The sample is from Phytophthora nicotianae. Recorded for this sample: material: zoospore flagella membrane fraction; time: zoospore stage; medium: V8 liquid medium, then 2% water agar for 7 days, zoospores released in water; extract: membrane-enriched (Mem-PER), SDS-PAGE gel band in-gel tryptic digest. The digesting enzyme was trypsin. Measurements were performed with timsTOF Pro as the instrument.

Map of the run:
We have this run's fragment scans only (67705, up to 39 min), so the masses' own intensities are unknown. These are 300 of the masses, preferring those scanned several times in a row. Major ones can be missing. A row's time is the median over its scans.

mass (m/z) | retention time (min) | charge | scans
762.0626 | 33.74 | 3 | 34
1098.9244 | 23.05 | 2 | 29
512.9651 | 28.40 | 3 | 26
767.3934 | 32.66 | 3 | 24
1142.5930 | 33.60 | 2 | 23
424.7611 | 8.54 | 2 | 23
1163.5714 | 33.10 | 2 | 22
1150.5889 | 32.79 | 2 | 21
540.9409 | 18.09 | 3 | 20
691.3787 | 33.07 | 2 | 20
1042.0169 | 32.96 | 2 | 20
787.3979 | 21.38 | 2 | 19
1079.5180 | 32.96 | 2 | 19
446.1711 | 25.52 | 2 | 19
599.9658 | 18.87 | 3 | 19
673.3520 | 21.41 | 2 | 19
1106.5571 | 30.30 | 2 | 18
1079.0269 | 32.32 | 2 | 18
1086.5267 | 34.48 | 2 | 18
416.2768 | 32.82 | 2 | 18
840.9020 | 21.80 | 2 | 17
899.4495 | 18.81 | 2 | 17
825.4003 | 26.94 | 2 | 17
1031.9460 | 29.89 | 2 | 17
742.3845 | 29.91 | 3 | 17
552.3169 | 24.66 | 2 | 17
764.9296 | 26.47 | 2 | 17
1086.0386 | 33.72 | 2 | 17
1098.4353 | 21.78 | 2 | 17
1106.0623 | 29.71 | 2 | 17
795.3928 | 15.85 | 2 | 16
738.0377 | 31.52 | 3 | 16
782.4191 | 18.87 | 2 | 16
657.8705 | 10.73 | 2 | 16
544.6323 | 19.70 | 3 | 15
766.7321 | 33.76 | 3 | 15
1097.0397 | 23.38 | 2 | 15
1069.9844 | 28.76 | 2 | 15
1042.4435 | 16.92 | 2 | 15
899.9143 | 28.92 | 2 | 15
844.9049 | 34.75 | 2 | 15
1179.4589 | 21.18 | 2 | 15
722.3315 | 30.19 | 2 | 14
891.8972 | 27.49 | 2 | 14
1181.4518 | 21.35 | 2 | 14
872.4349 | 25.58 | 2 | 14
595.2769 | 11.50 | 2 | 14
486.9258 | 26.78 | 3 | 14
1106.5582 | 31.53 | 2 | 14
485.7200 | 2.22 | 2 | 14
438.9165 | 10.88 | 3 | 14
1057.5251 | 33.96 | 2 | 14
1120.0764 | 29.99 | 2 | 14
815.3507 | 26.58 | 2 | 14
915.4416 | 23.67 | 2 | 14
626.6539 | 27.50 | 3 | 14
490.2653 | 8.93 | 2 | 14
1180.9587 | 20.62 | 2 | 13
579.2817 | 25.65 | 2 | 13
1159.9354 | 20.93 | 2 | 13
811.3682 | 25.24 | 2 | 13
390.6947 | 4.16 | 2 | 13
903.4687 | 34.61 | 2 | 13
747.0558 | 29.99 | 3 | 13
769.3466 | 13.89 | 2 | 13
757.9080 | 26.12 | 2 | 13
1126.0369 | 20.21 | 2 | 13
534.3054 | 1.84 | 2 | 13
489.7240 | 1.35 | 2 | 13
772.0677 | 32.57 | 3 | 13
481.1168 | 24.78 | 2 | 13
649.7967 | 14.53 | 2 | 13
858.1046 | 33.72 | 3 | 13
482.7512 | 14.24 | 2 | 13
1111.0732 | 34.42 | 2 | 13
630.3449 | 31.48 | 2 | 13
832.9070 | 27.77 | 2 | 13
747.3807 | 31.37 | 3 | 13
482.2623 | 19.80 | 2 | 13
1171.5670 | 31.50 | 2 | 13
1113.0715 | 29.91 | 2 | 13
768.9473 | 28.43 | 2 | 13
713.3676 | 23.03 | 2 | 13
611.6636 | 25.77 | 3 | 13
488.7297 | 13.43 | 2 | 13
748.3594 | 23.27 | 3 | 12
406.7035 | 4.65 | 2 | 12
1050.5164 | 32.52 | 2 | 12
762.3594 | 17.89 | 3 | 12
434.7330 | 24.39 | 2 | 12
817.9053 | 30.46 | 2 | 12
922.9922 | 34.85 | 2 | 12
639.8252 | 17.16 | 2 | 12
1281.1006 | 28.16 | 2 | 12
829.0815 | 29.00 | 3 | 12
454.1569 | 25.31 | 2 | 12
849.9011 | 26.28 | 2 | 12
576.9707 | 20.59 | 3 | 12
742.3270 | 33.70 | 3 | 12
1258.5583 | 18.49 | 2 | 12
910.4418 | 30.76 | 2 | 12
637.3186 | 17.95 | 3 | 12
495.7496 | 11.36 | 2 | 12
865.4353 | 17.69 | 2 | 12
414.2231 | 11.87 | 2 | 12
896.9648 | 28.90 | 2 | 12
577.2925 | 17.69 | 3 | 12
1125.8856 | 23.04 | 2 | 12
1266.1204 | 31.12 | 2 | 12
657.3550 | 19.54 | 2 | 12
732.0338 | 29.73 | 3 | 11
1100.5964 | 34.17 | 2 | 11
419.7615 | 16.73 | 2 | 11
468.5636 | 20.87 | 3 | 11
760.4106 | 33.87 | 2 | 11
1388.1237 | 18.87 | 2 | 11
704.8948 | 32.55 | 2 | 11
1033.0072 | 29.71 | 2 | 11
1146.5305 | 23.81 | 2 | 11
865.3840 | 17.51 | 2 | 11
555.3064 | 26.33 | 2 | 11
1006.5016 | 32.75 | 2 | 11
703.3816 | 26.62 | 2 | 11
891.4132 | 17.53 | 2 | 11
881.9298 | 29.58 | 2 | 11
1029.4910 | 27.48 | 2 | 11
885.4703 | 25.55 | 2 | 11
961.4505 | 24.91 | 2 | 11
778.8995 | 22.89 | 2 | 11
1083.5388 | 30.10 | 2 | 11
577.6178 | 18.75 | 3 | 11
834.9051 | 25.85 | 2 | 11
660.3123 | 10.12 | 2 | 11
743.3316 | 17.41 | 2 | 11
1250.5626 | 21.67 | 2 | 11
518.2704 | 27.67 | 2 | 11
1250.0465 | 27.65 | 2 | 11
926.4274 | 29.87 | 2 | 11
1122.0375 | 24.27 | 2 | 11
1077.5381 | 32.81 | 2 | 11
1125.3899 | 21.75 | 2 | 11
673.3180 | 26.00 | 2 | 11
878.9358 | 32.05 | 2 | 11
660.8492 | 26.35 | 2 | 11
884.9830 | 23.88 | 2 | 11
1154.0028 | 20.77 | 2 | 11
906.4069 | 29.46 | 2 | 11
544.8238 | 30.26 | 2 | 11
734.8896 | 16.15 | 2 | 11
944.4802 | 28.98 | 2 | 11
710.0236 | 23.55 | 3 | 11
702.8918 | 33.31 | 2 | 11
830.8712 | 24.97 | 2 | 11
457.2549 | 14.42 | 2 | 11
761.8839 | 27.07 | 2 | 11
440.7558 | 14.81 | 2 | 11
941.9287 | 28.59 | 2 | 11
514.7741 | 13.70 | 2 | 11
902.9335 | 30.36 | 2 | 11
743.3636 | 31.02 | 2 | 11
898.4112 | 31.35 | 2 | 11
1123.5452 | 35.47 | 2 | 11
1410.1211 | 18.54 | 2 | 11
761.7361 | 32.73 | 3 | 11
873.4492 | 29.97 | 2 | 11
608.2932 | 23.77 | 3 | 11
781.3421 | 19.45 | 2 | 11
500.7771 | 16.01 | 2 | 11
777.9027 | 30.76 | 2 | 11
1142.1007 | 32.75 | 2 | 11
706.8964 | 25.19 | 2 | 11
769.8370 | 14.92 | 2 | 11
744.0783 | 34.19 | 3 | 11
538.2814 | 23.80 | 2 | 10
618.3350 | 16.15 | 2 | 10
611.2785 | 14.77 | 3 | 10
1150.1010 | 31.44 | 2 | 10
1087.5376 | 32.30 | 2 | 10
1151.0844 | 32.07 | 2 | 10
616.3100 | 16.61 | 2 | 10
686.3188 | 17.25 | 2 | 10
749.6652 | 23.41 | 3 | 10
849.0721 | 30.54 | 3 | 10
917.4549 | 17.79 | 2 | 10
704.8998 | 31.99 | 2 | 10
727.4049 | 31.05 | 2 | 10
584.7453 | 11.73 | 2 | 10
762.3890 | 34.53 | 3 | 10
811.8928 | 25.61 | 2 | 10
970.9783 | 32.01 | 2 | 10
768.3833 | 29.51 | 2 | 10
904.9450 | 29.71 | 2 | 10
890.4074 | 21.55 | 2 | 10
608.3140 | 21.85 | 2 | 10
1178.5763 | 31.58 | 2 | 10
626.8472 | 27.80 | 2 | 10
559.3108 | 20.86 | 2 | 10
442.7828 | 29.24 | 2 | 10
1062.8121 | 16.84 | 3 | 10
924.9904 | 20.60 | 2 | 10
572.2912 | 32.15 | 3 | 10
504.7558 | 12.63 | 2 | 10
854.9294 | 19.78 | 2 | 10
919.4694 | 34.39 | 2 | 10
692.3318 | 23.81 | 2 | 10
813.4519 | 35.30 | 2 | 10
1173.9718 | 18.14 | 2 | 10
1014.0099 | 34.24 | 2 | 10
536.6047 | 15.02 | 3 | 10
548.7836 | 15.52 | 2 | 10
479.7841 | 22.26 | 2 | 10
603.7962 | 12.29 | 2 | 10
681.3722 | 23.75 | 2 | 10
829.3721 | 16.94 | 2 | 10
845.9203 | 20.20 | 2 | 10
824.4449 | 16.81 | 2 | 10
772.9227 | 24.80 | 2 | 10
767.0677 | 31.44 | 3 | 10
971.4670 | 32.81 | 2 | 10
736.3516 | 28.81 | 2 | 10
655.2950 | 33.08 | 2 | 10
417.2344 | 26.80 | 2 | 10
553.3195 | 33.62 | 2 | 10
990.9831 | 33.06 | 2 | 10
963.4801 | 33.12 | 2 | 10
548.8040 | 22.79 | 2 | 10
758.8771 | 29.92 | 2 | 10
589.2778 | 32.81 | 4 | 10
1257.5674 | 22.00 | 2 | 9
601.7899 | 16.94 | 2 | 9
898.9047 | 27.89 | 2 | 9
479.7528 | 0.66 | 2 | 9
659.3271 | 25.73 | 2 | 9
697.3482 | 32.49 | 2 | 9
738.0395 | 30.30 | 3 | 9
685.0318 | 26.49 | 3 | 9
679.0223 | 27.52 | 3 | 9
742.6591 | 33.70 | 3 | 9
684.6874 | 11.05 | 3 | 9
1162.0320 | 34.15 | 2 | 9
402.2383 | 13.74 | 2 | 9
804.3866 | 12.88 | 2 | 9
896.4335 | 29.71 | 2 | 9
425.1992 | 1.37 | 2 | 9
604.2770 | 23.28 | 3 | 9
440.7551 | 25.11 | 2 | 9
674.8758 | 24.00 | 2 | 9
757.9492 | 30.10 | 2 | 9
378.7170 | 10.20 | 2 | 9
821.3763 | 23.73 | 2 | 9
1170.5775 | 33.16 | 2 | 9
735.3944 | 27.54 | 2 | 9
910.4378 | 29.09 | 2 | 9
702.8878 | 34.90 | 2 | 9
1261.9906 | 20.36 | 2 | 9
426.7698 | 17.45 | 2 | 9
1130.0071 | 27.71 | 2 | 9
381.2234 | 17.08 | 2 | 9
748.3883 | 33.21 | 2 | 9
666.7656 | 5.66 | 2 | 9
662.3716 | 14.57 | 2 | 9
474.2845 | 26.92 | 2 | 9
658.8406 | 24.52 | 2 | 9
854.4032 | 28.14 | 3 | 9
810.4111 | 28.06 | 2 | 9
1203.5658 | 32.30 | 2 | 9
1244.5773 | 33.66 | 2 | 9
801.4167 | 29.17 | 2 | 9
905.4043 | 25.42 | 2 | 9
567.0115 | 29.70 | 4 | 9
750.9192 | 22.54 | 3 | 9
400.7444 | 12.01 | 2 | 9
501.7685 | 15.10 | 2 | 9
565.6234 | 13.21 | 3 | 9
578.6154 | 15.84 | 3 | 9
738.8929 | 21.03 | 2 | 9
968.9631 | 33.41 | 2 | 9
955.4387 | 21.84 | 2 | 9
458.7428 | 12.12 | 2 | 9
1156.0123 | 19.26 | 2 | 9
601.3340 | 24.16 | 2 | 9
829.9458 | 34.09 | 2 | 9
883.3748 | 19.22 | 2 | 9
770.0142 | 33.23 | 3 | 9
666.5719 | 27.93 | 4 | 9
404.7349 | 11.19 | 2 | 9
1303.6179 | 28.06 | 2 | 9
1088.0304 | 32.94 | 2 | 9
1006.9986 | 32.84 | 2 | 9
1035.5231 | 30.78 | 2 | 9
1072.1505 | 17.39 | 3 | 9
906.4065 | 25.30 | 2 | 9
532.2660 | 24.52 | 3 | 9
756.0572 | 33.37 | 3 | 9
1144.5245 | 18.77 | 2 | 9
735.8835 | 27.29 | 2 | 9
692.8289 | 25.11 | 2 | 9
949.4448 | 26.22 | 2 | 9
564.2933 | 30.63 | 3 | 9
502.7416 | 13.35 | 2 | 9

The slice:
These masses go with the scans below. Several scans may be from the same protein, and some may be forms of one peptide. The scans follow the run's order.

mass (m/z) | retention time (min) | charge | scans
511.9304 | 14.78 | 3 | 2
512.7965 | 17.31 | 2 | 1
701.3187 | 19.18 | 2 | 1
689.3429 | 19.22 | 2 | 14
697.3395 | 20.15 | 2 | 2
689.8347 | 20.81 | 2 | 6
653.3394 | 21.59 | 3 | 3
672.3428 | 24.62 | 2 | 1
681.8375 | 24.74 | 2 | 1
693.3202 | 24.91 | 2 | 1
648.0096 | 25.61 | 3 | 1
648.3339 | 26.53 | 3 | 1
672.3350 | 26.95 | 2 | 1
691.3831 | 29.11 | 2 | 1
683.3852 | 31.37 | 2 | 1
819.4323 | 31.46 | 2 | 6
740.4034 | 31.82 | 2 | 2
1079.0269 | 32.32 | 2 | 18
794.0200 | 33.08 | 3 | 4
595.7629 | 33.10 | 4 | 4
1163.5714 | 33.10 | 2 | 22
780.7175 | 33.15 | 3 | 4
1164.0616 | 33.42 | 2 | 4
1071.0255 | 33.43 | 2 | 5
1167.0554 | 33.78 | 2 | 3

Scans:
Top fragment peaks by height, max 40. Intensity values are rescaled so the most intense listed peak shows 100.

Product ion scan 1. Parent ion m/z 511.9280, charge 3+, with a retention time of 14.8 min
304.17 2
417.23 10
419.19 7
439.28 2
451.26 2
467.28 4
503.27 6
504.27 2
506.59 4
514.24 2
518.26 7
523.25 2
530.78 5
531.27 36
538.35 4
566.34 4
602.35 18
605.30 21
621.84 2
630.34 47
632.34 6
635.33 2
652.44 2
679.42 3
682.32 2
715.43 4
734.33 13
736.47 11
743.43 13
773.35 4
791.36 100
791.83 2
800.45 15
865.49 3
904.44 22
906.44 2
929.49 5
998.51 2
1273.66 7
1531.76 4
Peptide call: RIM[Oxidation]NVIGESVDER, high, 99%
Fragment ions:
| m/z | ion |
|---|---|
| 791.36 | y7+ |
| 630.34 | b5+ |
| 531.27 | b4+ |
| 904.44 | y8+ |
| 605.30 | y5+ |
| 602.35 | a5+ |
| 800.45 | b7+ |
| 743.43 | b6+ |
| 734.33 | y6+ |
| 417.23 | b3+ |
| 518.26 | y4+ |
| 419.19 | y3+ |
| 503.27 | a4+ |
| 929.49 | b8+ |
| 715.43 | a6+ |
| 773.35 | y7-H2O+ |
| 467.28 | b4-CH4SO+ |
| 566.34 | b5-CH4SO+ |
| 865.49 | b8-CH4SO+ |
| 514.24 | b4-NH3+ |
| 998.51 | b9-H2O+ |
| 304.17 | y2+ |

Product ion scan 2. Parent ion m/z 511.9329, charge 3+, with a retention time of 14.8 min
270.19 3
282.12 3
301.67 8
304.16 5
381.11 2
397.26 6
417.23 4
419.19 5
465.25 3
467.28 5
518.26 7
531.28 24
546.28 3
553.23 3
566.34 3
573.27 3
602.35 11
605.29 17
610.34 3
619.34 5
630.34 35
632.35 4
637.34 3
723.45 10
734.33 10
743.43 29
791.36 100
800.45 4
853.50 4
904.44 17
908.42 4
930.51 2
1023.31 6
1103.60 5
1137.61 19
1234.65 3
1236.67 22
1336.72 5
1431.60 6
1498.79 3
The same precursor as scan 1 and at about the same time. The peaks in common include scan 1's b7+, y2+, y3+, y4+, y5+, y6+, y7+ and y8+.
Peptide call: RIM[Oxidation]NVIGESVDER, high, 99%
Fragment ions:
| m/z | ion |
|---|---|
| 791.36 | y7+ |
| 630.34 | b5+ |
| 743.43 | b6+ |
| 531.28 | b4+ |
| 904.44 | y8+ |
| 605.29 | y5+ |
| 602.35 | a5+ |
| 734.33 | y6+ |
| 518.26 | y4+ |
| 419.19 | y3+ |
| 467.28 | b4-CH4SO+ |
| 304.16 | y2+ |
| 800.45 | b7+ |
| 417.23 | b3+ |
| 566.34 | b5-CH4SO+ |
| 270.19 | b2+ |
| 465.25 | b8++ |

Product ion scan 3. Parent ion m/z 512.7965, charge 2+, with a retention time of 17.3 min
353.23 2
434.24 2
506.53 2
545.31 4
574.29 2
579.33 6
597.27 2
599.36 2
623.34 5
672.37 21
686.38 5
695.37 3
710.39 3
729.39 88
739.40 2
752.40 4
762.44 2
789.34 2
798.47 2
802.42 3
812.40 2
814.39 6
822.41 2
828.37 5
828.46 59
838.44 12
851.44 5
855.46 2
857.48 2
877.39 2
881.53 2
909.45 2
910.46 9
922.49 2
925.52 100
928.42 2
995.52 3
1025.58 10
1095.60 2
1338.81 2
Peptide call: VPVGPETLGR, medium, 70%
Fragment ions:
| m/z | ion |
|---|---|
| 925.52 | y9+ |
| 729.39 | y7+ |
| 828.46 | y8+ |
| 672.37 | y6+ |

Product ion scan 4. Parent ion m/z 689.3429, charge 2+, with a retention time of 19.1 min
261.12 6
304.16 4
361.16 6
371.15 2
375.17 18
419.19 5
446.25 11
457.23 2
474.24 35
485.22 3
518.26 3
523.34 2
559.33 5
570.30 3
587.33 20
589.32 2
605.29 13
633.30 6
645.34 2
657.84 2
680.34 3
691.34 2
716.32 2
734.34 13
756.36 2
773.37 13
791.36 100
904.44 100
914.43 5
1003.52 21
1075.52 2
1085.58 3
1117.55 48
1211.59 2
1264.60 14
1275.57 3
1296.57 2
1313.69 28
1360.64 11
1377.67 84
Compared with scan 1, the neutral mass is about 156.09 Da lighter. The peaks in common include scan 1's y2+, y3+, y4+, y5+, y6+, y7+ and y8+. Moved by the same mass: scan 1's b4+ to 375.17 (b3+ here), b5+ to 474.24 (b4+ here), b6+ to 587.33 (b5+ here).
Peptide call: IM[Oxidation]NVIGESVDER, high, 99%
Fragment ions:
| m/z | ion |
|---|---|
| 791.36 | y7+ |
| 904.44 | y8+ |
| 1377.67 | parent+ |
| 1117.55 | y10+ |
| 474.24 | b4+ |
| 1003.52 | y9+ |
| 587.33 | b5+ |
| 375.17 | b3+ |
| 1264.60 | y11+ |
| 734.34 | y6+ |
| 605.29 | y5+ |
| 446.25 | a4+ |
| 361.16 | int M[Oxidation]NV |
| 261.12 | b2+ |
| 559.33 | a5+ |
| 419.19 | y3+ |
| 304.16 | y2+ |
| 570.30 | b5-NH3+ |
| 518.26 | y4+ |
| 680.34 | parent-H2O++ |
| 756.36 | b7-NH3+ |
| 716.32 | y6-H2O+ |

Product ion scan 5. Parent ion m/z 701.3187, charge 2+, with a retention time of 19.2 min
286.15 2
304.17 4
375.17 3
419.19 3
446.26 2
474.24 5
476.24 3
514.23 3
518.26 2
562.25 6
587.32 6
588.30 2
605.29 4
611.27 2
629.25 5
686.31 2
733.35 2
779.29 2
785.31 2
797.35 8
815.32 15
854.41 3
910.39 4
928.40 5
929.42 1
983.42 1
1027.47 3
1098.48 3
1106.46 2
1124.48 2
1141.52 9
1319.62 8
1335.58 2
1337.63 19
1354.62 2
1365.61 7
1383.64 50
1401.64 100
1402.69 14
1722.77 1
Against scan 4, this peptide measures about 23.95 Da heavier. Recurring here: that scan's b3+, b4+, b5+, y2+, y3+, y4+ and y5+. Shifted by that mass: that scan's y7+ to 815.32, y8+ to 928.40, y9+ to 1027.47, y10+ to 1141.52.
Peptide call: IM[Oxidation]NVIGESVDER and an aluminium ion in place of three protons (+23.958 Da), position not fixed by the fragments, fairly high, 90%
Fragment ions:
| m/z | ion |
|---|---|
| 1401.64 | parent+ |
| 815.32 | y7+ |
| 1141.52 | y10+ |
| 797.35 | b7+ |
| 562.25 | y10-H2O++ |
| 587.32 | b5+ |
| 928.40 | y8+ |
| 474.24 | b4+ |
| 605.29 | y5+ |
| 304.17 | y2+ |
| 910.39 | y8-H2O+ |
| 1027.47 | y9+ |
| 375.17 | b3+ |
| 1098.48 | b10+ |
| 514.23 | y9++ |
| 419.19 | y3+ |
| 518.26 | y4+ |
| 1124.48 | y10-NH3+ |
| 286.15 | y2-H2O+ |
| 733.35 | b7-CH4SO+ |

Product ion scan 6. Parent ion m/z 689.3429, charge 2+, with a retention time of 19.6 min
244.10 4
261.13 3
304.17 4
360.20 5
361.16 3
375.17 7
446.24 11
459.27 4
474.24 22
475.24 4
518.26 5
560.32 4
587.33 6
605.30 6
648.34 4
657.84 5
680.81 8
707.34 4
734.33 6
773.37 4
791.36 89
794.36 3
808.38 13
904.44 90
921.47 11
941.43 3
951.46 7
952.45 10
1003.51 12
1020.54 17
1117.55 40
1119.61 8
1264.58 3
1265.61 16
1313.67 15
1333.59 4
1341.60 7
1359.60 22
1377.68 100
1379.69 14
Same precursor as scan 4 and at about the same time. The peaks in common include scan 4's y4+, y5+, y6+, y7+, y8+, y9+, y10+ and y11+.
Peptide call: IM[Oxidation]NVIGESVDER, high, 99%
Fragment ions:
| m/z | ion |
|---|---|
| 1377.68 | parent+ |
| 904.44 | y8+ |
| 791.36 | y7+ |
| 1117.55 | y10+ |
| 474.24 | b4+ |
| 1003.51 | y9+ |
| 446.24 | a4+ |
| 375.17 | b3+ |
| 605.30 | y5+ |
| 734.33 | y6+ |
| 587.33 | b5+ |
| 518.26 | y4+ |
| 773.37 | b7+ |
| 1264.58 | y11+ |
| 261.13 | b2+ |

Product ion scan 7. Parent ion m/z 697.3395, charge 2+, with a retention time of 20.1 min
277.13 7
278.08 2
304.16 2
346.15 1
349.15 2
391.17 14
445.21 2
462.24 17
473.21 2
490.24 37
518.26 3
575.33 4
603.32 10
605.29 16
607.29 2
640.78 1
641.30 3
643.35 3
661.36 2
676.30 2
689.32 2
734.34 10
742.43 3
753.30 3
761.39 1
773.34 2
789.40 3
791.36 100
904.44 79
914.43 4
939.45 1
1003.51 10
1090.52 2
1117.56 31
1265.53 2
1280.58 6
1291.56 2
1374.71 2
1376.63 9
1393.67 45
Compared with scan 4, this peptide measures about 15.99 Da heavier. The peaks in common include that scan's y2+, y4+, y5+, y6+, y7+, y8+, y9+ and y10+. Shifted by that mass: that scan's b3+ to 391.17, b4+ to 490.24, b5+ to 603.32, y11+ to 1280.58.
Peptide call: IM[Dioxidation]NVIGESVDER, fairly high, 90%
Fragment ions:
| m/z | ion |
|---|---|
| 791.36 | y7+ |
| 904.44 | y8+ |
| 1393.67 | parent+ |
| 490.24 | b4+ |
| 1117.56 | y10+ |
| 462.24 | a4+ |
| 605.29 | y5+ |
| 391.17 | b3+ |
| 734.34 | y6+ |
| 1003.51 | y9+ |
| 603.32 | b5+ |
| 277.13 | b2+ |
| 1280.58 | y11+ |
| 575.33 | a5+ |
| 518.26 | y4+ |
| 773.34 | y7-H2O+ |
| 473.21 | b4-NH3+ |
| 304.16 | y2+ |
| 1090.52 | b10+ |

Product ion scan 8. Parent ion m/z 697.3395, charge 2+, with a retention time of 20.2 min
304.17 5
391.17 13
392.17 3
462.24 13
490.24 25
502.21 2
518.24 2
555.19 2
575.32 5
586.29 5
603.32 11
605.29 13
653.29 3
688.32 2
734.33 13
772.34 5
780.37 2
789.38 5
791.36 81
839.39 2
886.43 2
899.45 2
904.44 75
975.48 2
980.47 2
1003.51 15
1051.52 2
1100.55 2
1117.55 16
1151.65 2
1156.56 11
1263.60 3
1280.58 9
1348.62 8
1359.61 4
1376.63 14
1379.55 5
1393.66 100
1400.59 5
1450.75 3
Same precursor as scan 7 and at about the same time. Shared peaks include that scan's b5+, y5+, y6+, y7+, y8+, y9+, y10+ and y11+.
Peptide call: IM[Dioxidation]NVIGESVDER, fairly high, 90%
Fragment ions:
| m/z | ion |
|---|---|
| 1393.66 | parent+ |
| 791.36 | y7+ |
| 904.44 | y8+ |
| 490.24 | b4+ |
| 1117.55 | y10+ |
| 1003.51 | y9+ |
| 391.17 | b3+ |
| 462.24 | a4+ |
| 605.29 | y5+ |
| 734.33 | y6+ |
| 603.32 | b5+ |
| 1280.58 | y11+ |
| 586.29 | b5-NH3+ |
| 789.38 | b7+ |
| 575.32 | a5+ |
| 886.43 | y8-H2O+ |
| 975.48 | b9+ |

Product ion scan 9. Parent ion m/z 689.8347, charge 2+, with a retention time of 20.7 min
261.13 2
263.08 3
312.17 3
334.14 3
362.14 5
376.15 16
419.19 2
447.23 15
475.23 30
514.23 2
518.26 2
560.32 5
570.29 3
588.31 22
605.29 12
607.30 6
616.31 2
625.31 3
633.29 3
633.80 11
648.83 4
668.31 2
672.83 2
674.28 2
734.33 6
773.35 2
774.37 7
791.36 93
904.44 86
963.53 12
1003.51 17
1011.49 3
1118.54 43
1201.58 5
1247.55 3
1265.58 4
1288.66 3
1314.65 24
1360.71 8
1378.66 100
Relative to scan 4, the neutral mass is about 0.98 Da heavier. Shared peaks include scan 4's b2+, y3+, y4+, y5+, y6+, y7+, y8+ and y9+. Moved by the same mass: that scan's b3+ to 376.15, b4+ to 475.23, b5+ to 588.31, y10+ to 1118.54, y11+ to 1265.58.
Peptide call: IM[Oxidation]N[Deamidated]VIGESVDER, high, 99%
Fragment ions:
| m/z | ion |
|---|---|
| 1378.66 | parent+ |
| 791.36 | y7+ |
| 904.44 | y8+ |
| 1118.54 | y10+ |
| 475.23 | b4+ |
| 588.31 | b5+ |
| 1003.51 | y9+ |
| 376.15 | b3+ |
| 447.23 | a4+ |
| 605.29 | y5+ |
| 774.37 | b7+ |
| 734.33 | y6+ |
| 1201.58 | y11-CH4SO+ |
| 362.14 | int M[Oxidation]N[Deamidated]V |
| 560.32 | a5+ |
| 1265.58 | y11+ |
| 633.29 | y11++ |
| 1247.55 | y11-H2O+ |
| 773.35 | y7-H2O+ |
| 419.19 | y3+ |
| 261.13 | b2+ |
| 518.26 | y4+ |

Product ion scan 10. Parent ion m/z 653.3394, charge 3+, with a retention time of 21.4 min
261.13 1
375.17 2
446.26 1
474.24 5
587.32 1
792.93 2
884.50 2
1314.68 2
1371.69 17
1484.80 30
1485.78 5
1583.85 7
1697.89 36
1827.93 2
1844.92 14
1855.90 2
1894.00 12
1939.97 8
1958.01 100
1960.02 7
Compared with scan 4, this peptide measures about 580.33 Da heavier. The peaks in common include scan 4's b2+, b3+, b4+ and b5+. Moved by the same mass: scan 4's y2+ to 884.50 (y8+ here), y6+ to 1314.68 (y12+ here), y7+ to 1371.69 (y13+ here), y8+ to 1484.80 (y14+ here), y9+ to 1583.85 (y15+ here).
Peptide call: IM[Oxidation]NVIGESVDERGPINAK, fairly high, 90%
Fragment ions:
| m/z | ion |
|---|---|
| 1958.01 | parent+ |
| 1697.89 | y16+ |
| 1484.80 | y14+ |
| 1371.69 | y13+ |
| 1844.92 | y17+ |
| 1583.85 | y15+ |
| 474.24 | b4+ |
| 1314.68 | y12+ |
| 884.50 | y8+ |
| 375.17 | b3+ |
| 1827.93 | y17-NH3+ |
| 587.32 | b5+ |
| 261.13 | b2+ |

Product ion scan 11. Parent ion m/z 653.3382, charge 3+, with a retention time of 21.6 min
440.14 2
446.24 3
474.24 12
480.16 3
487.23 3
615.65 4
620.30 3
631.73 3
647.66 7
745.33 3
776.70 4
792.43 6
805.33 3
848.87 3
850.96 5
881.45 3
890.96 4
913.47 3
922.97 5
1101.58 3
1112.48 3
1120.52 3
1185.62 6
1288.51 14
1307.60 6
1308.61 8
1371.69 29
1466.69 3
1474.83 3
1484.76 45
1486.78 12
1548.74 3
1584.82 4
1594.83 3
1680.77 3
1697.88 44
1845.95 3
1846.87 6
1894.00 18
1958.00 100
The same precursor as scan 10 and at about the same time. Recurring here: scan 10's b4+, y13+, y14+ and y16+.
Peptide call: IM[Oxidation]NVIGESVDERGPINAK, fairly high, 90%
Fragment ions:
| m/z | ion |
|---|---|
| 1958.00 | parent+ |
| 1484.76 | y14+ |
| 1697.88 | y16+ |
| 1371.69 | y13+ |
| 474.24 | b4+ |
| 647.66 | parent-NH3+++ |
| 792.43 | y15++ |
| 1185.62 | y11+ |
| 922.97 | y17++ |
| 615.65 | y17+++ |
| 446.24 | a4+ |

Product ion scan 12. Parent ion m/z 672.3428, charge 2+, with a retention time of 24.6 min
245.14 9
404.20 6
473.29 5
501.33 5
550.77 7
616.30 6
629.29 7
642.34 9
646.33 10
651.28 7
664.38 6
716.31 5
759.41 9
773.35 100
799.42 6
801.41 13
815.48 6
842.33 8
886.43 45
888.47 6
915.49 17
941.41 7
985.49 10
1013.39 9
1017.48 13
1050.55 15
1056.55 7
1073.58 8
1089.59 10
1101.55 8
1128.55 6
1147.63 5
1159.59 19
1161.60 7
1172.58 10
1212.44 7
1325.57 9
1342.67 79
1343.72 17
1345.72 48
Peptide call: IMNVIGESVD[Dehydrated]ER, very low, 15% / IMNVIGES[Dehydrated]VDER, very low, 5% / IMNVIGESVDE[Dehydrated]R, very low, 5% / IMNVIGE[Dehydrated]SVDER, very low, 5%
Positional isomers that this scan does not fully resolve.
Fragment ions under the best match:
| m/z | ion |
|---|---|
| 773.35 | y7+ |
| 886.43 | y8+ |
| 985.49 | y9+ |
| 716.31 | y6+ |

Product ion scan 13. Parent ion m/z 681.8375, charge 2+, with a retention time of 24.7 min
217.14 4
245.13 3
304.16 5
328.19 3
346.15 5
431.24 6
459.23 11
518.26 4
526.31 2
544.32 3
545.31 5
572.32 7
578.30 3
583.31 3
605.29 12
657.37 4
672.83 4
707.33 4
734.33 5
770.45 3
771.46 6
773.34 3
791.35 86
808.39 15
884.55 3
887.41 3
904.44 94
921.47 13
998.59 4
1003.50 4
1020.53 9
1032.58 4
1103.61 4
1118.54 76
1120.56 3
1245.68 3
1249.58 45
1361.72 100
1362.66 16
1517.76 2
Relative to scan 9, the neutral mass is about 15.99 Da lighter. The peaks in common include scan 9's y4+, y5+, y6+, y7+, y8+, y9+ and y10+. Shifted by that mass: that scan's b4+ to 459.23, b5+ to 572.32, y11+ to 1249.58.
Peptide call: IMN[Deamidated]VIGESVDER, high, 99%
Fragment ions:
| m/z | ion |
|---|---|
| 904.44 | y8+ |
| 791.35 | y7+ |
| 1118.54 | y10+ |
| 1249.58 | y11+ |
| 1362.66 | parent+ |
| 605.29 | y5+ |
| 459.23 | b4+ |
| 572.32 | b5+ |
| 431.24 | a4+ |
| 734.33 | y6+ |
| 304.16 | y2+ |
| 518.26 | y4+ |
| 1003.50 | y9+ |
| 217.14 | a2+ |
| 672.83 | parent-H2O++ |
| 544.32 | a5+ |
| 773.34 | y7-H2O+ |
| 887.41 | y8-NH3+ |
| 328.19 | int N[Deamidated]VI |

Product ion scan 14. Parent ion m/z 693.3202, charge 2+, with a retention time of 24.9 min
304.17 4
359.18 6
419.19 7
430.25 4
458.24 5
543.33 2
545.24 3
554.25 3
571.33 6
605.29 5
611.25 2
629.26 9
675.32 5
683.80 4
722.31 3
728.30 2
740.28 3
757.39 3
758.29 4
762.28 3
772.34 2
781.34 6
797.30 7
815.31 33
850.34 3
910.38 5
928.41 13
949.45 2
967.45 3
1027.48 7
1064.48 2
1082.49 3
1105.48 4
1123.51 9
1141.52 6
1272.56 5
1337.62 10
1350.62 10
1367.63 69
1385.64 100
Relative to scan 5, the neutral mass is about 16.00 Da lighter. Recurring here: scan 5's y2+, y3+, y5+, y7+, y8+, y9+ and y10+. Shifted by that mass: that scan's b3+ to 359.18, b4+ to 458.24, b5+ to 571.33, b7+ to 781.34, b10+ to 1082.49.
Peptide call: IMNVIGESVDER plus an aluminium ion in place of three protons (+23.958 Da), site not determined, fairly high, 90%
Fragment ions:
| m/z | ion |
|---|---|
| 1385.64 | parent+ |
| 815.31 | y7+ |
| 928.41 | y8+ |
| 1123.51 | y10-H2O+ |
| 419.19 | y3+ |
| 797.30 | y7-H2O+ |
| 1027.48 | y9+ |
| 571.33 | b5+ |
| 781.34 | b7+ |
| 359.18 | b3+ |
| 1141.52 | y10+ |
| 1272.56 | y11+ |
| 605.29 | y5+ |
| 458.24 | b4+ |
| 910.38 | y8-H2O+ |
| 304.17 | y2+ |
| 758.29 | y6+ |
| 430.25 | a4+ |
| 740.28 | y6-H2O+ |
| 1082.49 | b10+ |
| 967.45 | b9+ |
| 543.33 | a5+ |
| 949.45 | b9-H2O+ |
| 1064.48 | b10-H2O+ |

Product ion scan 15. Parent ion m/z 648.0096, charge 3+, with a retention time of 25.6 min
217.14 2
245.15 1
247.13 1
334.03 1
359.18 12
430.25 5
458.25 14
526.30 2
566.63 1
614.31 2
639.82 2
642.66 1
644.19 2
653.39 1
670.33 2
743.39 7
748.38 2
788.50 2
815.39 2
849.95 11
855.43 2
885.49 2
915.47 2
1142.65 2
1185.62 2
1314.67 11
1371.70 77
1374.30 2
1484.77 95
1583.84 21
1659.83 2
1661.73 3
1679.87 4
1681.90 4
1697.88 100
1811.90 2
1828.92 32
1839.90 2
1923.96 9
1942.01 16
Relative to scan 11, the neutral mass is about 15.99 Da lighter. Shared peaks include that scan's y11+, y13+, y14+ and y16+. Shifted by that mass: that scan's b4+ to 458.25.
Peptide call: IMNVIGESVDERGPINAK, fairly high, 90%
Fragment ions:
| m/z | ion |
|---|---|
| 1697.88 | y16+ |
| 1484.77 | y14+ |
| 1371.70 | y13+ |
| 1828.92 | y17+ |
| 1583.84 | y15+ |
| 1942.01 | parent+ |
| 458.25 | b4+ |
| 359.18 | b3+ |
| 1314.67 | y12+ |
| 430.25 | a4+ |
| 1679.87 | y16-H2O+ |
| 1811.90 | y17-NH3+ |
| 1185.62 | y11+ |
| 566.63 | y16+++ |

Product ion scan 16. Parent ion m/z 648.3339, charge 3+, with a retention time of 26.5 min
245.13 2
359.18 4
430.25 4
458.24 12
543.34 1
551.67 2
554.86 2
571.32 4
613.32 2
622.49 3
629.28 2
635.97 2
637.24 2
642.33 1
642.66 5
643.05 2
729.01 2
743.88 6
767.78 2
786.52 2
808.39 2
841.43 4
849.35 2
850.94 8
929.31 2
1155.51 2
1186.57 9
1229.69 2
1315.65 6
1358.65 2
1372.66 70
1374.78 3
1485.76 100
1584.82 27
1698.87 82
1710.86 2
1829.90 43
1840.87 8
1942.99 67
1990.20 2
Compared with scan 15, the neutral mass is about 0.97 Da heavier. Shared peaks include scan 15's b3+ and b4+. Shifted by that mass: scan 15's y12+ to 1315.65, y13+ to 1372.66, y14+ to 1485.76, y15+ to 1584.82, y16+ to 1698.87.
Peptide call: IMNVIGESVDERGPIN[Deamidated]AK, medium, 70%
Fragment ions:
| m/z | ion |
|---|---|
| 1485.76 | y14+ |
| 1698.87 | y16+ |
| 1372.66 | y13+ |
| 1942.99 | parent+ |
| 1829.90 | y17+ |
| 1584.82 | y15+ |
| 458.24 | b4+ |
| 1315.65 | y12+ |
| 642.66 | parent-NH3+++ |
| 359.18 | b3+ |
| 571.32 | b5+ |
| 430.25 | a4+ |
| 841.43 | y16-NH3++ |
| 245.13 | b2+ |
| 543.34 | a5+ |
| 642.33 | parent-H2O+++ |

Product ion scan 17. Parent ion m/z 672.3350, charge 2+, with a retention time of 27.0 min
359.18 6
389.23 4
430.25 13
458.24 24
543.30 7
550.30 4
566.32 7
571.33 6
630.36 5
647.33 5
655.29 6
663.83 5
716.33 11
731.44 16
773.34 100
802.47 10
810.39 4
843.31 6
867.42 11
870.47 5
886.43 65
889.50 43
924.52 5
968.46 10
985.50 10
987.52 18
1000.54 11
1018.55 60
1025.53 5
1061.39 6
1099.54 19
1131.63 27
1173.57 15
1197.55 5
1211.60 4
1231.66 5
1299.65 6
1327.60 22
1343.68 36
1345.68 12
Peptide call: IMNVIGESVD[Dehydrated]ER, very low, 15% / IMNVIGES[Dehydrated]VDER, very low, 5% / IMNVIGESVDE[Dehydrated]R, very low, 5% / IMNVIGE[Dehydrated]SVDER, very low, 5%
Positional isomers that this scan does not fully resolve.
Fragment ions under the best match:
| m/z | ion |
|---|---|
| 773.34 | y7+ |
| 886.43 | y8+ |
| 458.24 | b4+ |
| 1099.54 | y10+ |
| 430.25 | a4+ |
| 716.33 | y6+ |
| 985.50 | y9+ |
| 968.46 | y9-NH3+ |
| 359.18 | b3+ |
| 571.33 | b5+ |
| 663.83 | parent-NH3++ |

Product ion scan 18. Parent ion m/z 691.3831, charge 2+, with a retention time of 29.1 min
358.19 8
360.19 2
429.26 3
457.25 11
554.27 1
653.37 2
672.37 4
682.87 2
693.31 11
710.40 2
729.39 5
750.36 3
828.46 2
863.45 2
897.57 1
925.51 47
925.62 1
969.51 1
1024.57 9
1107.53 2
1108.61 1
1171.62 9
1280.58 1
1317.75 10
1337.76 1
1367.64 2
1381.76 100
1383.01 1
Peptide call: PIM[Oxidation]VPVGPETLGR, high, 99%
Fragment ions:
| m/z | ion |
|---|---|
| 1381.76 | parent+ |
| 925.51 | y9+ |
| 457.25 | b4+ |
| 1171.62 | y11+ |
| 1024.57 | y10+ |
| 358.19 | b3+ |
| 729.39 | y7+ |
| 672.37 | y6+ |
| 429.26 | a4+ |
| 710.40 | b7+ |
| 653.37 | b6+ |
| 682.87 | parent-NH3++ |
| 828.46 | y8+ |

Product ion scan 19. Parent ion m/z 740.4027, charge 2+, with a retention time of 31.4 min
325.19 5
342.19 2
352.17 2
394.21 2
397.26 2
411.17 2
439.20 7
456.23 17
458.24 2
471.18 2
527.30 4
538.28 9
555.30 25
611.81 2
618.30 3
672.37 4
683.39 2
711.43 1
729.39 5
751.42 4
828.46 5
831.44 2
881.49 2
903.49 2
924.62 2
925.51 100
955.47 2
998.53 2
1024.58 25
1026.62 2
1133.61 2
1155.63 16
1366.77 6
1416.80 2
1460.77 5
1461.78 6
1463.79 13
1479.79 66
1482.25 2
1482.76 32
Relative to scan 18, this peptide measures about 98.04 Da heavier. Shared peaks include scan 18's y6+, y7+, y8+, y9+ and y10+. Moved by the same mass: that scan's b3+ to 456.23 (b4+ here), b4+ to 555.30 (b5+ here), b6+ to 751.42 (b7+ here).
Peptide call: NPIMVPVGPETLGR, high, 99%
Fragment ions:
| m/z | ion |
|---|---|
| 925.51 | y9+ |
| 1024.58 | y10+ |
| 555.30 | b5+ |
| 456.23 | b4+ |
| 1155.63 | y11+ |
| 538.28 | b5-NH3+ |
| 439.20 | b4-NH3+ |
| 828.46 | y8+ |
| 729.39 | y7+ |
| 325.19 | b3+ |
| 751.42 | b7+ |
| 527.30 | a5+ |
| 672.37 | y6+ |
| 683.39 | y13++ |
| 342.19 | int PIM |

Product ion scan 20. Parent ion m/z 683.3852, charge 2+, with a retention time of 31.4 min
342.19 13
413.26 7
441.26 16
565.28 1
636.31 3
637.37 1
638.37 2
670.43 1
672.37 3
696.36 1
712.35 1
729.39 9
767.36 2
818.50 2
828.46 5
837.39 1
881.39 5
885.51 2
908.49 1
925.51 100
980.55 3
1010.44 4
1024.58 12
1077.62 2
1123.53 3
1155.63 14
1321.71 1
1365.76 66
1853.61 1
Relative to scan 18, the neutral mass is about 16.00 Da lighter. Shared peaks include that scan's y6+, y7+, y8+, y9+ and y10+. Moved by the same mass: scan 18's b3+ to 342.19, b4+ to 441.26, b6+ to 637.37, y11+ to 1155.63.
Peptide call: PIMVPVGPETLGR, high, 99%
Fragment ions:
| m/z | ion |
|---|---|
| 925.51 | y9+ |
| 1365.76 | parent+ |
| 441.26 | b4+ |
| 1155.63 | y11+ |
| 342.19 | b3+ |
| 1024.58 | y10+ |
| 729.39 | y7+ |
| 413.26 | a4+ |
| 828.46 | y8+ |
| 672.37 | y6+ |
| 637.37 | b6+ |
| 908.49 | y9-NH3+ |

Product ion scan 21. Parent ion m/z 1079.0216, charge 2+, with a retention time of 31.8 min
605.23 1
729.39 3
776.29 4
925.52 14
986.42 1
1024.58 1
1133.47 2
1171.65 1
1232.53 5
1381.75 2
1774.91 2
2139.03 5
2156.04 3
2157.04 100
Against scan 18, this peptide measures about 775.28 Da heavier. Recurring here: that scan's y7+, y9+ and y10+. Moved by the same mass: that scan's b3+ to 1133.47 (b10+ here), b4+ to 1232.53 (b11+ here).
Peptide call: EC[Carbamidomethyl]VDTGNPIM[Oxidation]VPVGPETLGR, fairly high, 90%
Fragment ions:
| m/z | ion |
|---|---|
| 2157.04 | parent+ |
| 925.52 | y9+ |
| 1232.53 | b11+ |
| 776.29 | b7+ |
| 729.39 | y7+ |
| 1381.75 | y13+ |
| 1133.47 | b10+ |
| 1024.58 | y10+ |
| 605.23 | b5+ |
| 986.42 | b9+ |

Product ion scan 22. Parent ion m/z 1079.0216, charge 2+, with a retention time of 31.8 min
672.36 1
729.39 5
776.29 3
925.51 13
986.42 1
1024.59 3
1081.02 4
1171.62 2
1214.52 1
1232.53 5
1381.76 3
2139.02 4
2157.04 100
The same precursor as scan 21 and at about the same time. The peaks in common include that scan's b7+, b9+, b11+, y7+, y9+, y10+ and y13+.
Peptide call: EC[Carbamidomethyl]VDTGNPIM[Oxidation]VPVGPETLGR, fairly high, 90%
Fragment ions:
| m/z | ion |
|---|---|
| 2157.04 | parent+ |
| 925.51 | y9+ |
| 1232.53 | b11+ |
| 729.39 | y7+ |
| 1381.76 | y13+ |
| 776.29 | b7+ |
| 1024.59 | y10+ |
| 1171.62 | y11+ |
| 1214.52 | b11-H2O+ |
| 672.36 | y6+ |
| 986.42 | b9+ |

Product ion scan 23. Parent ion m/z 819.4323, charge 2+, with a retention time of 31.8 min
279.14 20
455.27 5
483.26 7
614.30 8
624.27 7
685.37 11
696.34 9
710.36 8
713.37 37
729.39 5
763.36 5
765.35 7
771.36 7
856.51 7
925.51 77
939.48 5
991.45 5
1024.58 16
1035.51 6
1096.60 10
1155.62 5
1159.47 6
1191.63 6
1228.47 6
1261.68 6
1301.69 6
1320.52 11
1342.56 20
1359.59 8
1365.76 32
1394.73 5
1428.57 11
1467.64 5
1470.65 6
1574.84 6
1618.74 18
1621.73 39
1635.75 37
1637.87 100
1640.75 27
Compared with scan 19, this peptide measures about 158.06 Da heavier. Shared peaks include that scan's y7+, y9+, y10+ and y11+. Shifted by that mass: scan 19's b3+ to 483.26 (b5+ here), b4+ to 614.30 (b6+ here), b5+ to 713.37 (b7+ here).
Peptide call: TGNPIMVPVGPETLGR, fairly high, 85%
Fragment ions:
| m/z | ion |
|---|---|
| 1637.87 | parent+ |
| 925.51 | y9+ |
| 713.37 | b7+ |
| 1365.76 | y13+ |
| 1024.58 | y10+ |
| 685.37 | a7+ |
| 696.34 | b7-NH3+ |
| 614.30 | b6+ |
| 483.26 | b5+ |
| 1155.62 | y11+ |
| 729.39 | y7+ |

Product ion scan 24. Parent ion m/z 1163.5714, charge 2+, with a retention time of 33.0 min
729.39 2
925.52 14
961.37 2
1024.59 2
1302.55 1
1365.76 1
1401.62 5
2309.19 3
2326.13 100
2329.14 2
Relative to scan 23, this peptide measures about 688.28 Da heavier. Shared peaks include that scan's y7+, y9+, y10+ and y13+. Moved by the same mass: scan 23's b6+ to 1302.55 (b12+ here), b7+ to 1401.62 (b13+ here).
Peptide call: GQEC[Carbamidomethyl]VDTGNPIMVPVGPETLGR, low, 60%
Fragment ions:
| m/z | ion |
|---|---|
| 2326.13 | parent+ |
| 925.52 | y9+ |
| 1401.62 | b13+ |
| 961.37 | b9+ |
| 729.39 | y7+ |
| 1024.59 | y10+ |
| 1365.76 | y13+ |
| 1302.55 | b12+ |

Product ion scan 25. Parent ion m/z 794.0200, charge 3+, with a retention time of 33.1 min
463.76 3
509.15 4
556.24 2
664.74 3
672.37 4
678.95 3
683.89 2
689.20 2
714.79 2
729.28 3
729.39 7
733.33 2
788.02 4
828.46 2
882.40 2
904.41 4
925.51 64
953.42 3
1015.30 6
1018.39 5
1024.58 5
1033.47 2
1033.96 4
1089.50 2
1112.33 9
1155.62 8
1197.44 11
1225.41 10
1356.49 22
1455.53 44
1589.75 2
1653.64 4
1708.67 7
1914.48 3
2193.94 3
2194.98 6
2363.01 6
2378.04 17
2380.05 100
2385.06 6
Peptide call: GQEC[Carbamidomethyl]VDTGNPIM[Oxidation]VPVGPETLGR with a calcium ion in place of two protons (+37.947 Da) (unlocalised), very low, 20% / GQEC[Carbamidomethyl]VDTGNP[Oxidation]IMVPVGPETLGR + a calcium ion in place of two protons (+37.947 Da) (site open), very low, 15%
Positional isomers that this scan does not fully resolve.
Fragment ions under the best match:
| m/z | ion |
|---|---|
| 2380.05 | parent+ |
| 925.51 | y9+ |
| 1455.53 | b13+ |
| 1356.49 | b12+ |
| 1708.67 | b16+ |
| 729.39 | y7+ |
| 2194.98 | y20+ |
| 1024.58 | y10+ |
| 1033.96 | y19++ 13C |
| 672.37 | y6+ |
| 788.02 | parent-H2O+++ |
| 828.46 | y8+ |
| 1033.47 | y19++ |
| 1089.50 | y20-NH3++ |

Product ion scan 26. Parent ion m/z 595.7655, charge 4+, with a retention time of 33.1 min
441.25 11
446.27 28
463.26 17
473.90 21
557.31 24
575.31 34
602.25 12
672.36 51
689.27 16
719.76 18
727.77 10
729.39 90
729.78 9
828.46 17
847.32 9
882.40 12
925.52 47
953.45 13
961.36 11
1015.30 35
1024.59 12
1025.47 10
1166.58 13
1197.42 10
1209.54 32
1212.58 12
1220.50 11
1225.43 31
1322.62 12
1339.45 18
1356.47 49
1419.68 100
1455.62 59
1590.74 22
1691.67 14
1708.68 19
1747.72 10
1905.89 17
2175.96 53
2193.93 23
Peptide call: no confident match

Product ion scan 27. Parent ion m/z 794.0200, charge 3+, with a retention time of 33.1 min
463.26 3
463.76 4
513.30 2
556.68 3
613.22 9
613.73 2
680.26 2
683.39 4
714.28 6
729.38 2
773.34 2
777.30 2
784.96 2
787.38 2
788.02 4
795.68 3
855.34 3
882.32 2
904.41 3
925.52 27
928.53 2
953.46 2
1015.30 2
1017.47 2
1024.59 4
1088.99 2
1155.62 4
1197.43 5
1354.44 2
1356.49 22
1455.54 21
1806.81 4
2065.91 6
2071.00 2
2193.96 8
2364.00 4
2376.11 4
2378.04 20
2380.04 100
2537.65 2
Peptide call: GQEC[Carbamidomethyl]VDTGNP[Oxidation]IMVPVGPETLGR, carrying a calcium ion in place of two protons (+37.947 Da) at an undetermined site, very low, 30%
Fragment ions:
| m/z | ion |
|---|---|
| 925.52 | y9+ |
| 1356.49 | b12+ |
| 1455.54 | b13+ |
| 2065.91 | y19+ |
| 1024.59 | y10+ |
| 1155.62 | y11+ |
| 1806.81 | y17+ |
| 788.02 | parent-H2O+++ |
| 463.26 | y9++ |
| 1088.99 | y20-H2O++ |
| 729.38 | y7+ |
| 953.46 | y18++ |

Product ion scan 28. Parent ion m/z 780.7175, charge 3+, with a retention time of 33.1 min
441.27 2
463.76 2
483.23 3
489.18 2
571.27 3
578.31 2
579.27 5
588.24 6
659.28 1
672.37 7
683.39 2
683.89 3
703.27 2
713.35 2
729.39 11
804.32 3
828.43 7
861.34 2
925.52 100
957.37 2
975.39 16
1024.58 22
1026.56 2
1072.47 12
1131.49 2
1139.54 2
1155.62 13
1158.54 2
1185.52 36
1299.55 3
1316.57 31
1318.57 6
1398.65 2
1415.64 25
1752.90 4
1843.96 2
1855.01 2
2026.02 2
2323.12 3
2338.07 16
Relative to scan 23, the neutral mass is about 702.28 Da heavier. Recurring here: scan 23's y7+, y9+, y10+ and y11+. Moved by the same mass: scan 23's b5+ to 1185.52 (b11+ here), b6+ to 1316.57 (b12+ here), b7+ to 1415.64 (b13+ here).
Peptide call: GQEC[Propionamide]VDTGNPIMVPVGPETLGR, fairly high, 85%
Fragment ions:
| m/z | ion |
|---|---|
| 925.52 | y9+ |
| 1185.52 | b11+ |
| 1316.57 | b12+ |
| 1415.64 | b13+ |
| 1024.58 | y10+ |
| 975.39 | b9+ |
| 1155.62 | y11+ |
| 729.39 | y7+ |
| 672.37 | y6+ |
| 588.24 | b5+ |
| 1752.90 | y17+ |
| 804.32 | b7+ |
| 1299.55 | b12-NH3+ |
| 703.27 | b6+ |
| 578.31 | y11++ |
| 489.18 | b4+ |
| 957.37 | b9-H2O+ |
| 683.39 | y13++ |
| 2026.02 | y19+ |
| 861.34 | b8+ |

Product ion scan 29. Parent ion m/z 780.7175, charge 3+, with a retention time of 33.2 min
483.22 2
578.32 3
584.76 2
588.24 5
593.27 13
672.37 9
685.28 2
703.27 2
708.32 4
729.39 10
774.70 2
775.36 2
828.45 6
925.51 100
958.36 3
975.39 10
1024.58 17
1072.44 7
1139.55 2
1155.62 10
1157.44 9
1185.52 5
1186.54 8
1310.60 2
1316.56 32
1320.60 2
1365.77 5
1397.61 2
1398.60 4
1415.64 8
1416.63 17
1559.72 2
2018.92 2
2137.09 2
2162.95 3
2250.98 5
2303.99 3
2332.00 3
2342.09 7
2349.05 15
Peptide call: GQEC[Propionamide]VDTGNPIMVPVGPETLGR, very low, 35%
Fragment ions:
| m/z | ion |
|---|---|
| 925.51 | y9+ |
| 1316.56 | b12+ |
| 1024.58 | y10+ |
| 729.39 | y7+ |
| 1155.62 | y11+ |
| 975.39 | b9+ |
| 672.37 | y6+ |
| 1415.64 | b13+ |
| 1072.44 | b10+ |
| 828.45 | y8+ |
| 1365.77 | y13+ |
| 588.24 | b5+ |
| 1185.52 | b11+ |
| 1398.60 | b13-NH3+ |
| 578.32 | y11++ |
| 958.36 | b9-NH3+ |
| 703.27 | b6+ |
| 1397.61 | b13-H2O+ |

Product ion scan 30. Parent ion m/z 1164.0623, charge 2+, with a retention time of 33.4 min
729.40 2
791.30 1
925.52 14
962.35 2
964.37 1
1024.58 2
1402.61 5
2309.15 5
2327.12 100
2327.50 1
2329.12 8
Compared with scan 28, the neutral mass is about 13.02 Da lighter. Shared peaks include scan 28's y7+, y9+ and y10+. Moved by the same mass: scan 28's b7+ to 791.30, b9+ to 962.35, b13+ to 1402.61.
Peptide call: GQ[Deamidated]EC[Carbamidomethyl]VDTGNPIMVPVGPETLGR, low, 50%
Fragment ions:
| m/z | ion |
|---|---|
| 2327.12 | parent+ |
| 925.52 | y9+ |
| 1402.61 | b13+ |
| 962.35 | b9+ |
| 1024.58 | y10+ |
| 729.40 | y7+ |
| 791.30 | b7+ |

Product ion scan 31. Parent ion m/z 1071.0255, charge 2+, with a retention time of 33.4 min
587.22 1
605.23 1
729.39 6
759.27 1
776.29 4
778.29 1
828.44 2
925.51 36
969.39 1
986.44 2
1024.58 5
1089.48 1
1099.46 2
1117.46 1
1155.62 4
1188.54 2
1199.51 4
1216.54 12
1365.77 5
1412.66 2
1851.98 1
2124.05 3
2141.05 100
Relative to scan 21, this peptide measures about 15.99 Da lighter. Recurring here: that scan's b5+, b7+, b9+, y7+, y9+ and y10+. Moved by the same mass: scan 21's b10+ to 1117.46, b11+ to 1216.54, y13+ to 1365.77.
Peptide call: EC[Carbamidomethyl]VDTGNPIMVPVGPETLGR, fairly high, 90%
Fragment ions:
| m/z | ion |
|---|---|
| 2141.05 | parent+ |
| 925.51 | y9+ |
| 1216.54 | b11+ |
| 729.39 | y7+ |
| 1024.58 | y10+ |
| 1365.77 | y13+ |
| 776.29 | b7+ |
| 1155.62 | y11+ |
| 1199.51 | b11-NH3+ |
| 1412.66 | b13+ |
| 986.44 | b9+ |
| 1099.46 | b10-H2O+ |
| 1188.54 | a11+ |
| 969.39 | b9-NH3+ |
| 759.27 | b7-NH3+ |
| 605.23 | b5+ |
| 1117.46 | b10+ |
| 1851.98 | y18+ |
| 587.22 | b5-H2O+ |
| 1089.48 | a10+ |

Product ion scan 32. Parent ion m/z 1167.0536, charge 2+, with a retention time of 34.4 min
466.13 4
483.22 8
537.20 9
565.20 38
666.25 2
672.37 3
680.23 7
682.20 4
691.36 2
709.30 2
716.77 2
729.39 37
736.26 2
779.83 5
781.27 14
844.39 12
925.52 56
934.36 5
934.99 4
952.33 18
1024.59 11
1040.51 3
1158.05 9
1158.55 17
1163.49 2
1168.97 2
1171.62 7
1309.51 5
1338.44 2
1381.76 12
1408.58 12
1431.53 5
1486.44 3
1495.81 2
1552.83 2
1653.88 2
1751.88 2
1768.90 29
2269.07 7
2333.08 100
Against scan 21, this peptide measures about 176.06 Da heavier. Shared peaks include that scan's y7+, y9+, y10+ and y13+. Shifted by that mass: scan 21's b10+ to 1309.51 (b12+ here), b11+ to 1408.58 (b13+ here).
Peptide call: GQEC[Trioxidation]VDTGNPIM[Oxidation]VPVGPETLGR, fairly high, 85%
Fragment ions:
| m/z | ion |
|---|---|
| 2333.08 | parent+ |
| 925.52 | y9+ |
| 565.20 | b5+ |
| 729.39 | y7+ |
| 1768.90 | y17+ |
| 952.33 | b9+ |
| 1158.55 | parent-NH3++ |
| 781.27 | b7+ |
| 1381.76 | y13+ |
| 1408.58 | b13+ |
| 1024.59 | y10+ |
| 1158.05 | parent-H2O++ |
| 537.20 | a5+ |
| 680.23 | b6+ |
| 1171.62 | y11+ |
| 1309.51 | b12+ |
| 466.13 | b4+ |
| 672.37 | y6+ |
| 1653.88 | y16+ |
| 1751.88 | y17-NH3+ |
| 1495.81 | y14+ |
| 1552.83 | y15+ |

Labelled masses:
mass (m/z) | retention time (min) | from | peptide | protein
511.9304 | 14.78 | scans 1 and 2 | RIM[Oxidation]NVIGESVDER | ATP synthase subunit beta (W2GK80)
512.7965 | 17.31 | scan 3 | VPVGPETLGR (uncertain) | ATP synthase subunit beta (W2GK80), if the peptide is right
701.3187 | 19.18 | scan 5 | IM[Oxidation]NVIGESVDER with an aluminium ion in place of three protons (+23.958 Da); the site is not settled | ATP synthase subunit beta (W2GK80)
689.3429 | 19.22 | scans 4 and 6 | IM[Oxidation]NVIGESVDER | ATP synthase subunit beta (W2GK80)
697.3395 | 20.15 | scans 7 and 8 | IM[Dioxidation]NVIGESVDER | ATP synthase subunit beta (W2GK80)
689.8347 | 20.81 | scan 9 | IM[Oxidation]N[Deamidated]VIGESVDER | ATP synthase subunit beta (W2GK80)
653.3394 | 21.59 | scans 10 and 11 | IM[Oxidation]NVIGESVDERGPINAK | ATP synthase subunit beta (W2GK80)
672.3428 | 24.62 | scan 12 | IMNVIGESVD[Dehydrated]ER (only a guess) | ATP synthase subunit beta (W2GK80), if the peptide is right
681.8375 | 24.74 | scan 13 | IMN[Deamidated]VIGESVDER | ATP synthase subunit beta (W2GK80)
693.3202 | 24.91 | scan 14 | IMNVIGESVDER plus an aluminium ion in place of three protons (+23.958 Da), site not determined | ATP synthase subunit beta (W2GK80)
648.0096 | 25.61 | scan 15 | IMNVIGESVDERGPINAK | ATP synthase subunit beta (W2GK80)
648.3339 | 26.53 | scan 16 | IMNVIGESVDERGPIN[Deamidated]AK (uncertain) | ATP synthase subunit beta (W2GK80), if the peptide is right
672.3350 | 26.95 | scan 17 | IMNVIGESVD[Dehydrated]ER (only a guess) | ATP synthase subunit beta (W2GK80), if the peptide is right
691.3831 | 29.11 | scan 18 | PIM[Oxidation]VPVGPETLGR | ATP synthase subunit beta (W2GK80)
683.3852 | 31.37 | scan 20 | PIMVPVGPETLGR | ATP synthase subunit beta (W2GK80)
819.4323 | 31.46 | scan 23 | TGNPIMVPVGPETLGR | ATP synthase subunit beta (W2GK80)
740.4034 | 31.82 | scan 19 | NPIMVPVGPETLGR | ATP synthase subunit beta (W2GK80)
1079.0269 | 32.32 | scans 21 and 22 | EC[Carbamidomethyl]VDTGNPIM[Oxidation]VPVGPETLGR | ATP synthase subunit beta (W2GK80)
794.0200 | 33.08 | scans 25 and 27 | GQEC[Carbamidomethyl]VDTGNP[Oxidation]IMVPVGPETLGR with a calcium ion in place of two protons (+37.947 Da); the site is not settled (only a guess) | ATP synthase subunit beta (W2GK80), if the peptide is right
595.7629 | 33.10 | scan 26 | not assigned | -
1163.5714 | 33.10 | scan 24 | GQEC[Carbamidomethyl]VDTGNPIMVPVGPETLGR (uncertain) | ATP synthase subunit beta (W2GK80), if the peptide is right
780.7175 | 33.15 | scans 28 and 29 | GQEC[Propionamide]VDTGNPIMVPVGPETLGR | ATP synthase subunit beta (W2GK80)
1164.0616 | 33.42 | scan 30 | GQ[Deamidated]EC[Carbamidomethyl]VDTGNPIMVPVGPETLGR (uncertain) | ATP synthase subunit beta (W2GK80), if the peptide is right
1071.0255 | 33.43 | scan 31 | EC[Carbamidomethyl]VDTGNPIMVPVGPETLGR | ATP synthase subunit beta (W2GK80)
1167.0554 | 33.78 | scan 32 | GQEC[Trioxidation]VDTGNPIM[Oxidation]VPVGPETLGR | ATP synthase subunit beta (W2GK80)

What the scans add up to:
- Scans 1, 2, 4, 5, 6, 7, 8, 9, 10, 11, 13, 14, 15, 18, 19, 20, 21, 22, 23, 28, 31 and 32: 8 peptides of ATP synthase subunit beta (AM587_10013144, W2GK80). These scans cover residues 90-129 of its 501 residues. Scans 3, 12, 16, 17, 24, 25, 27, 29 and 30 may belong here too.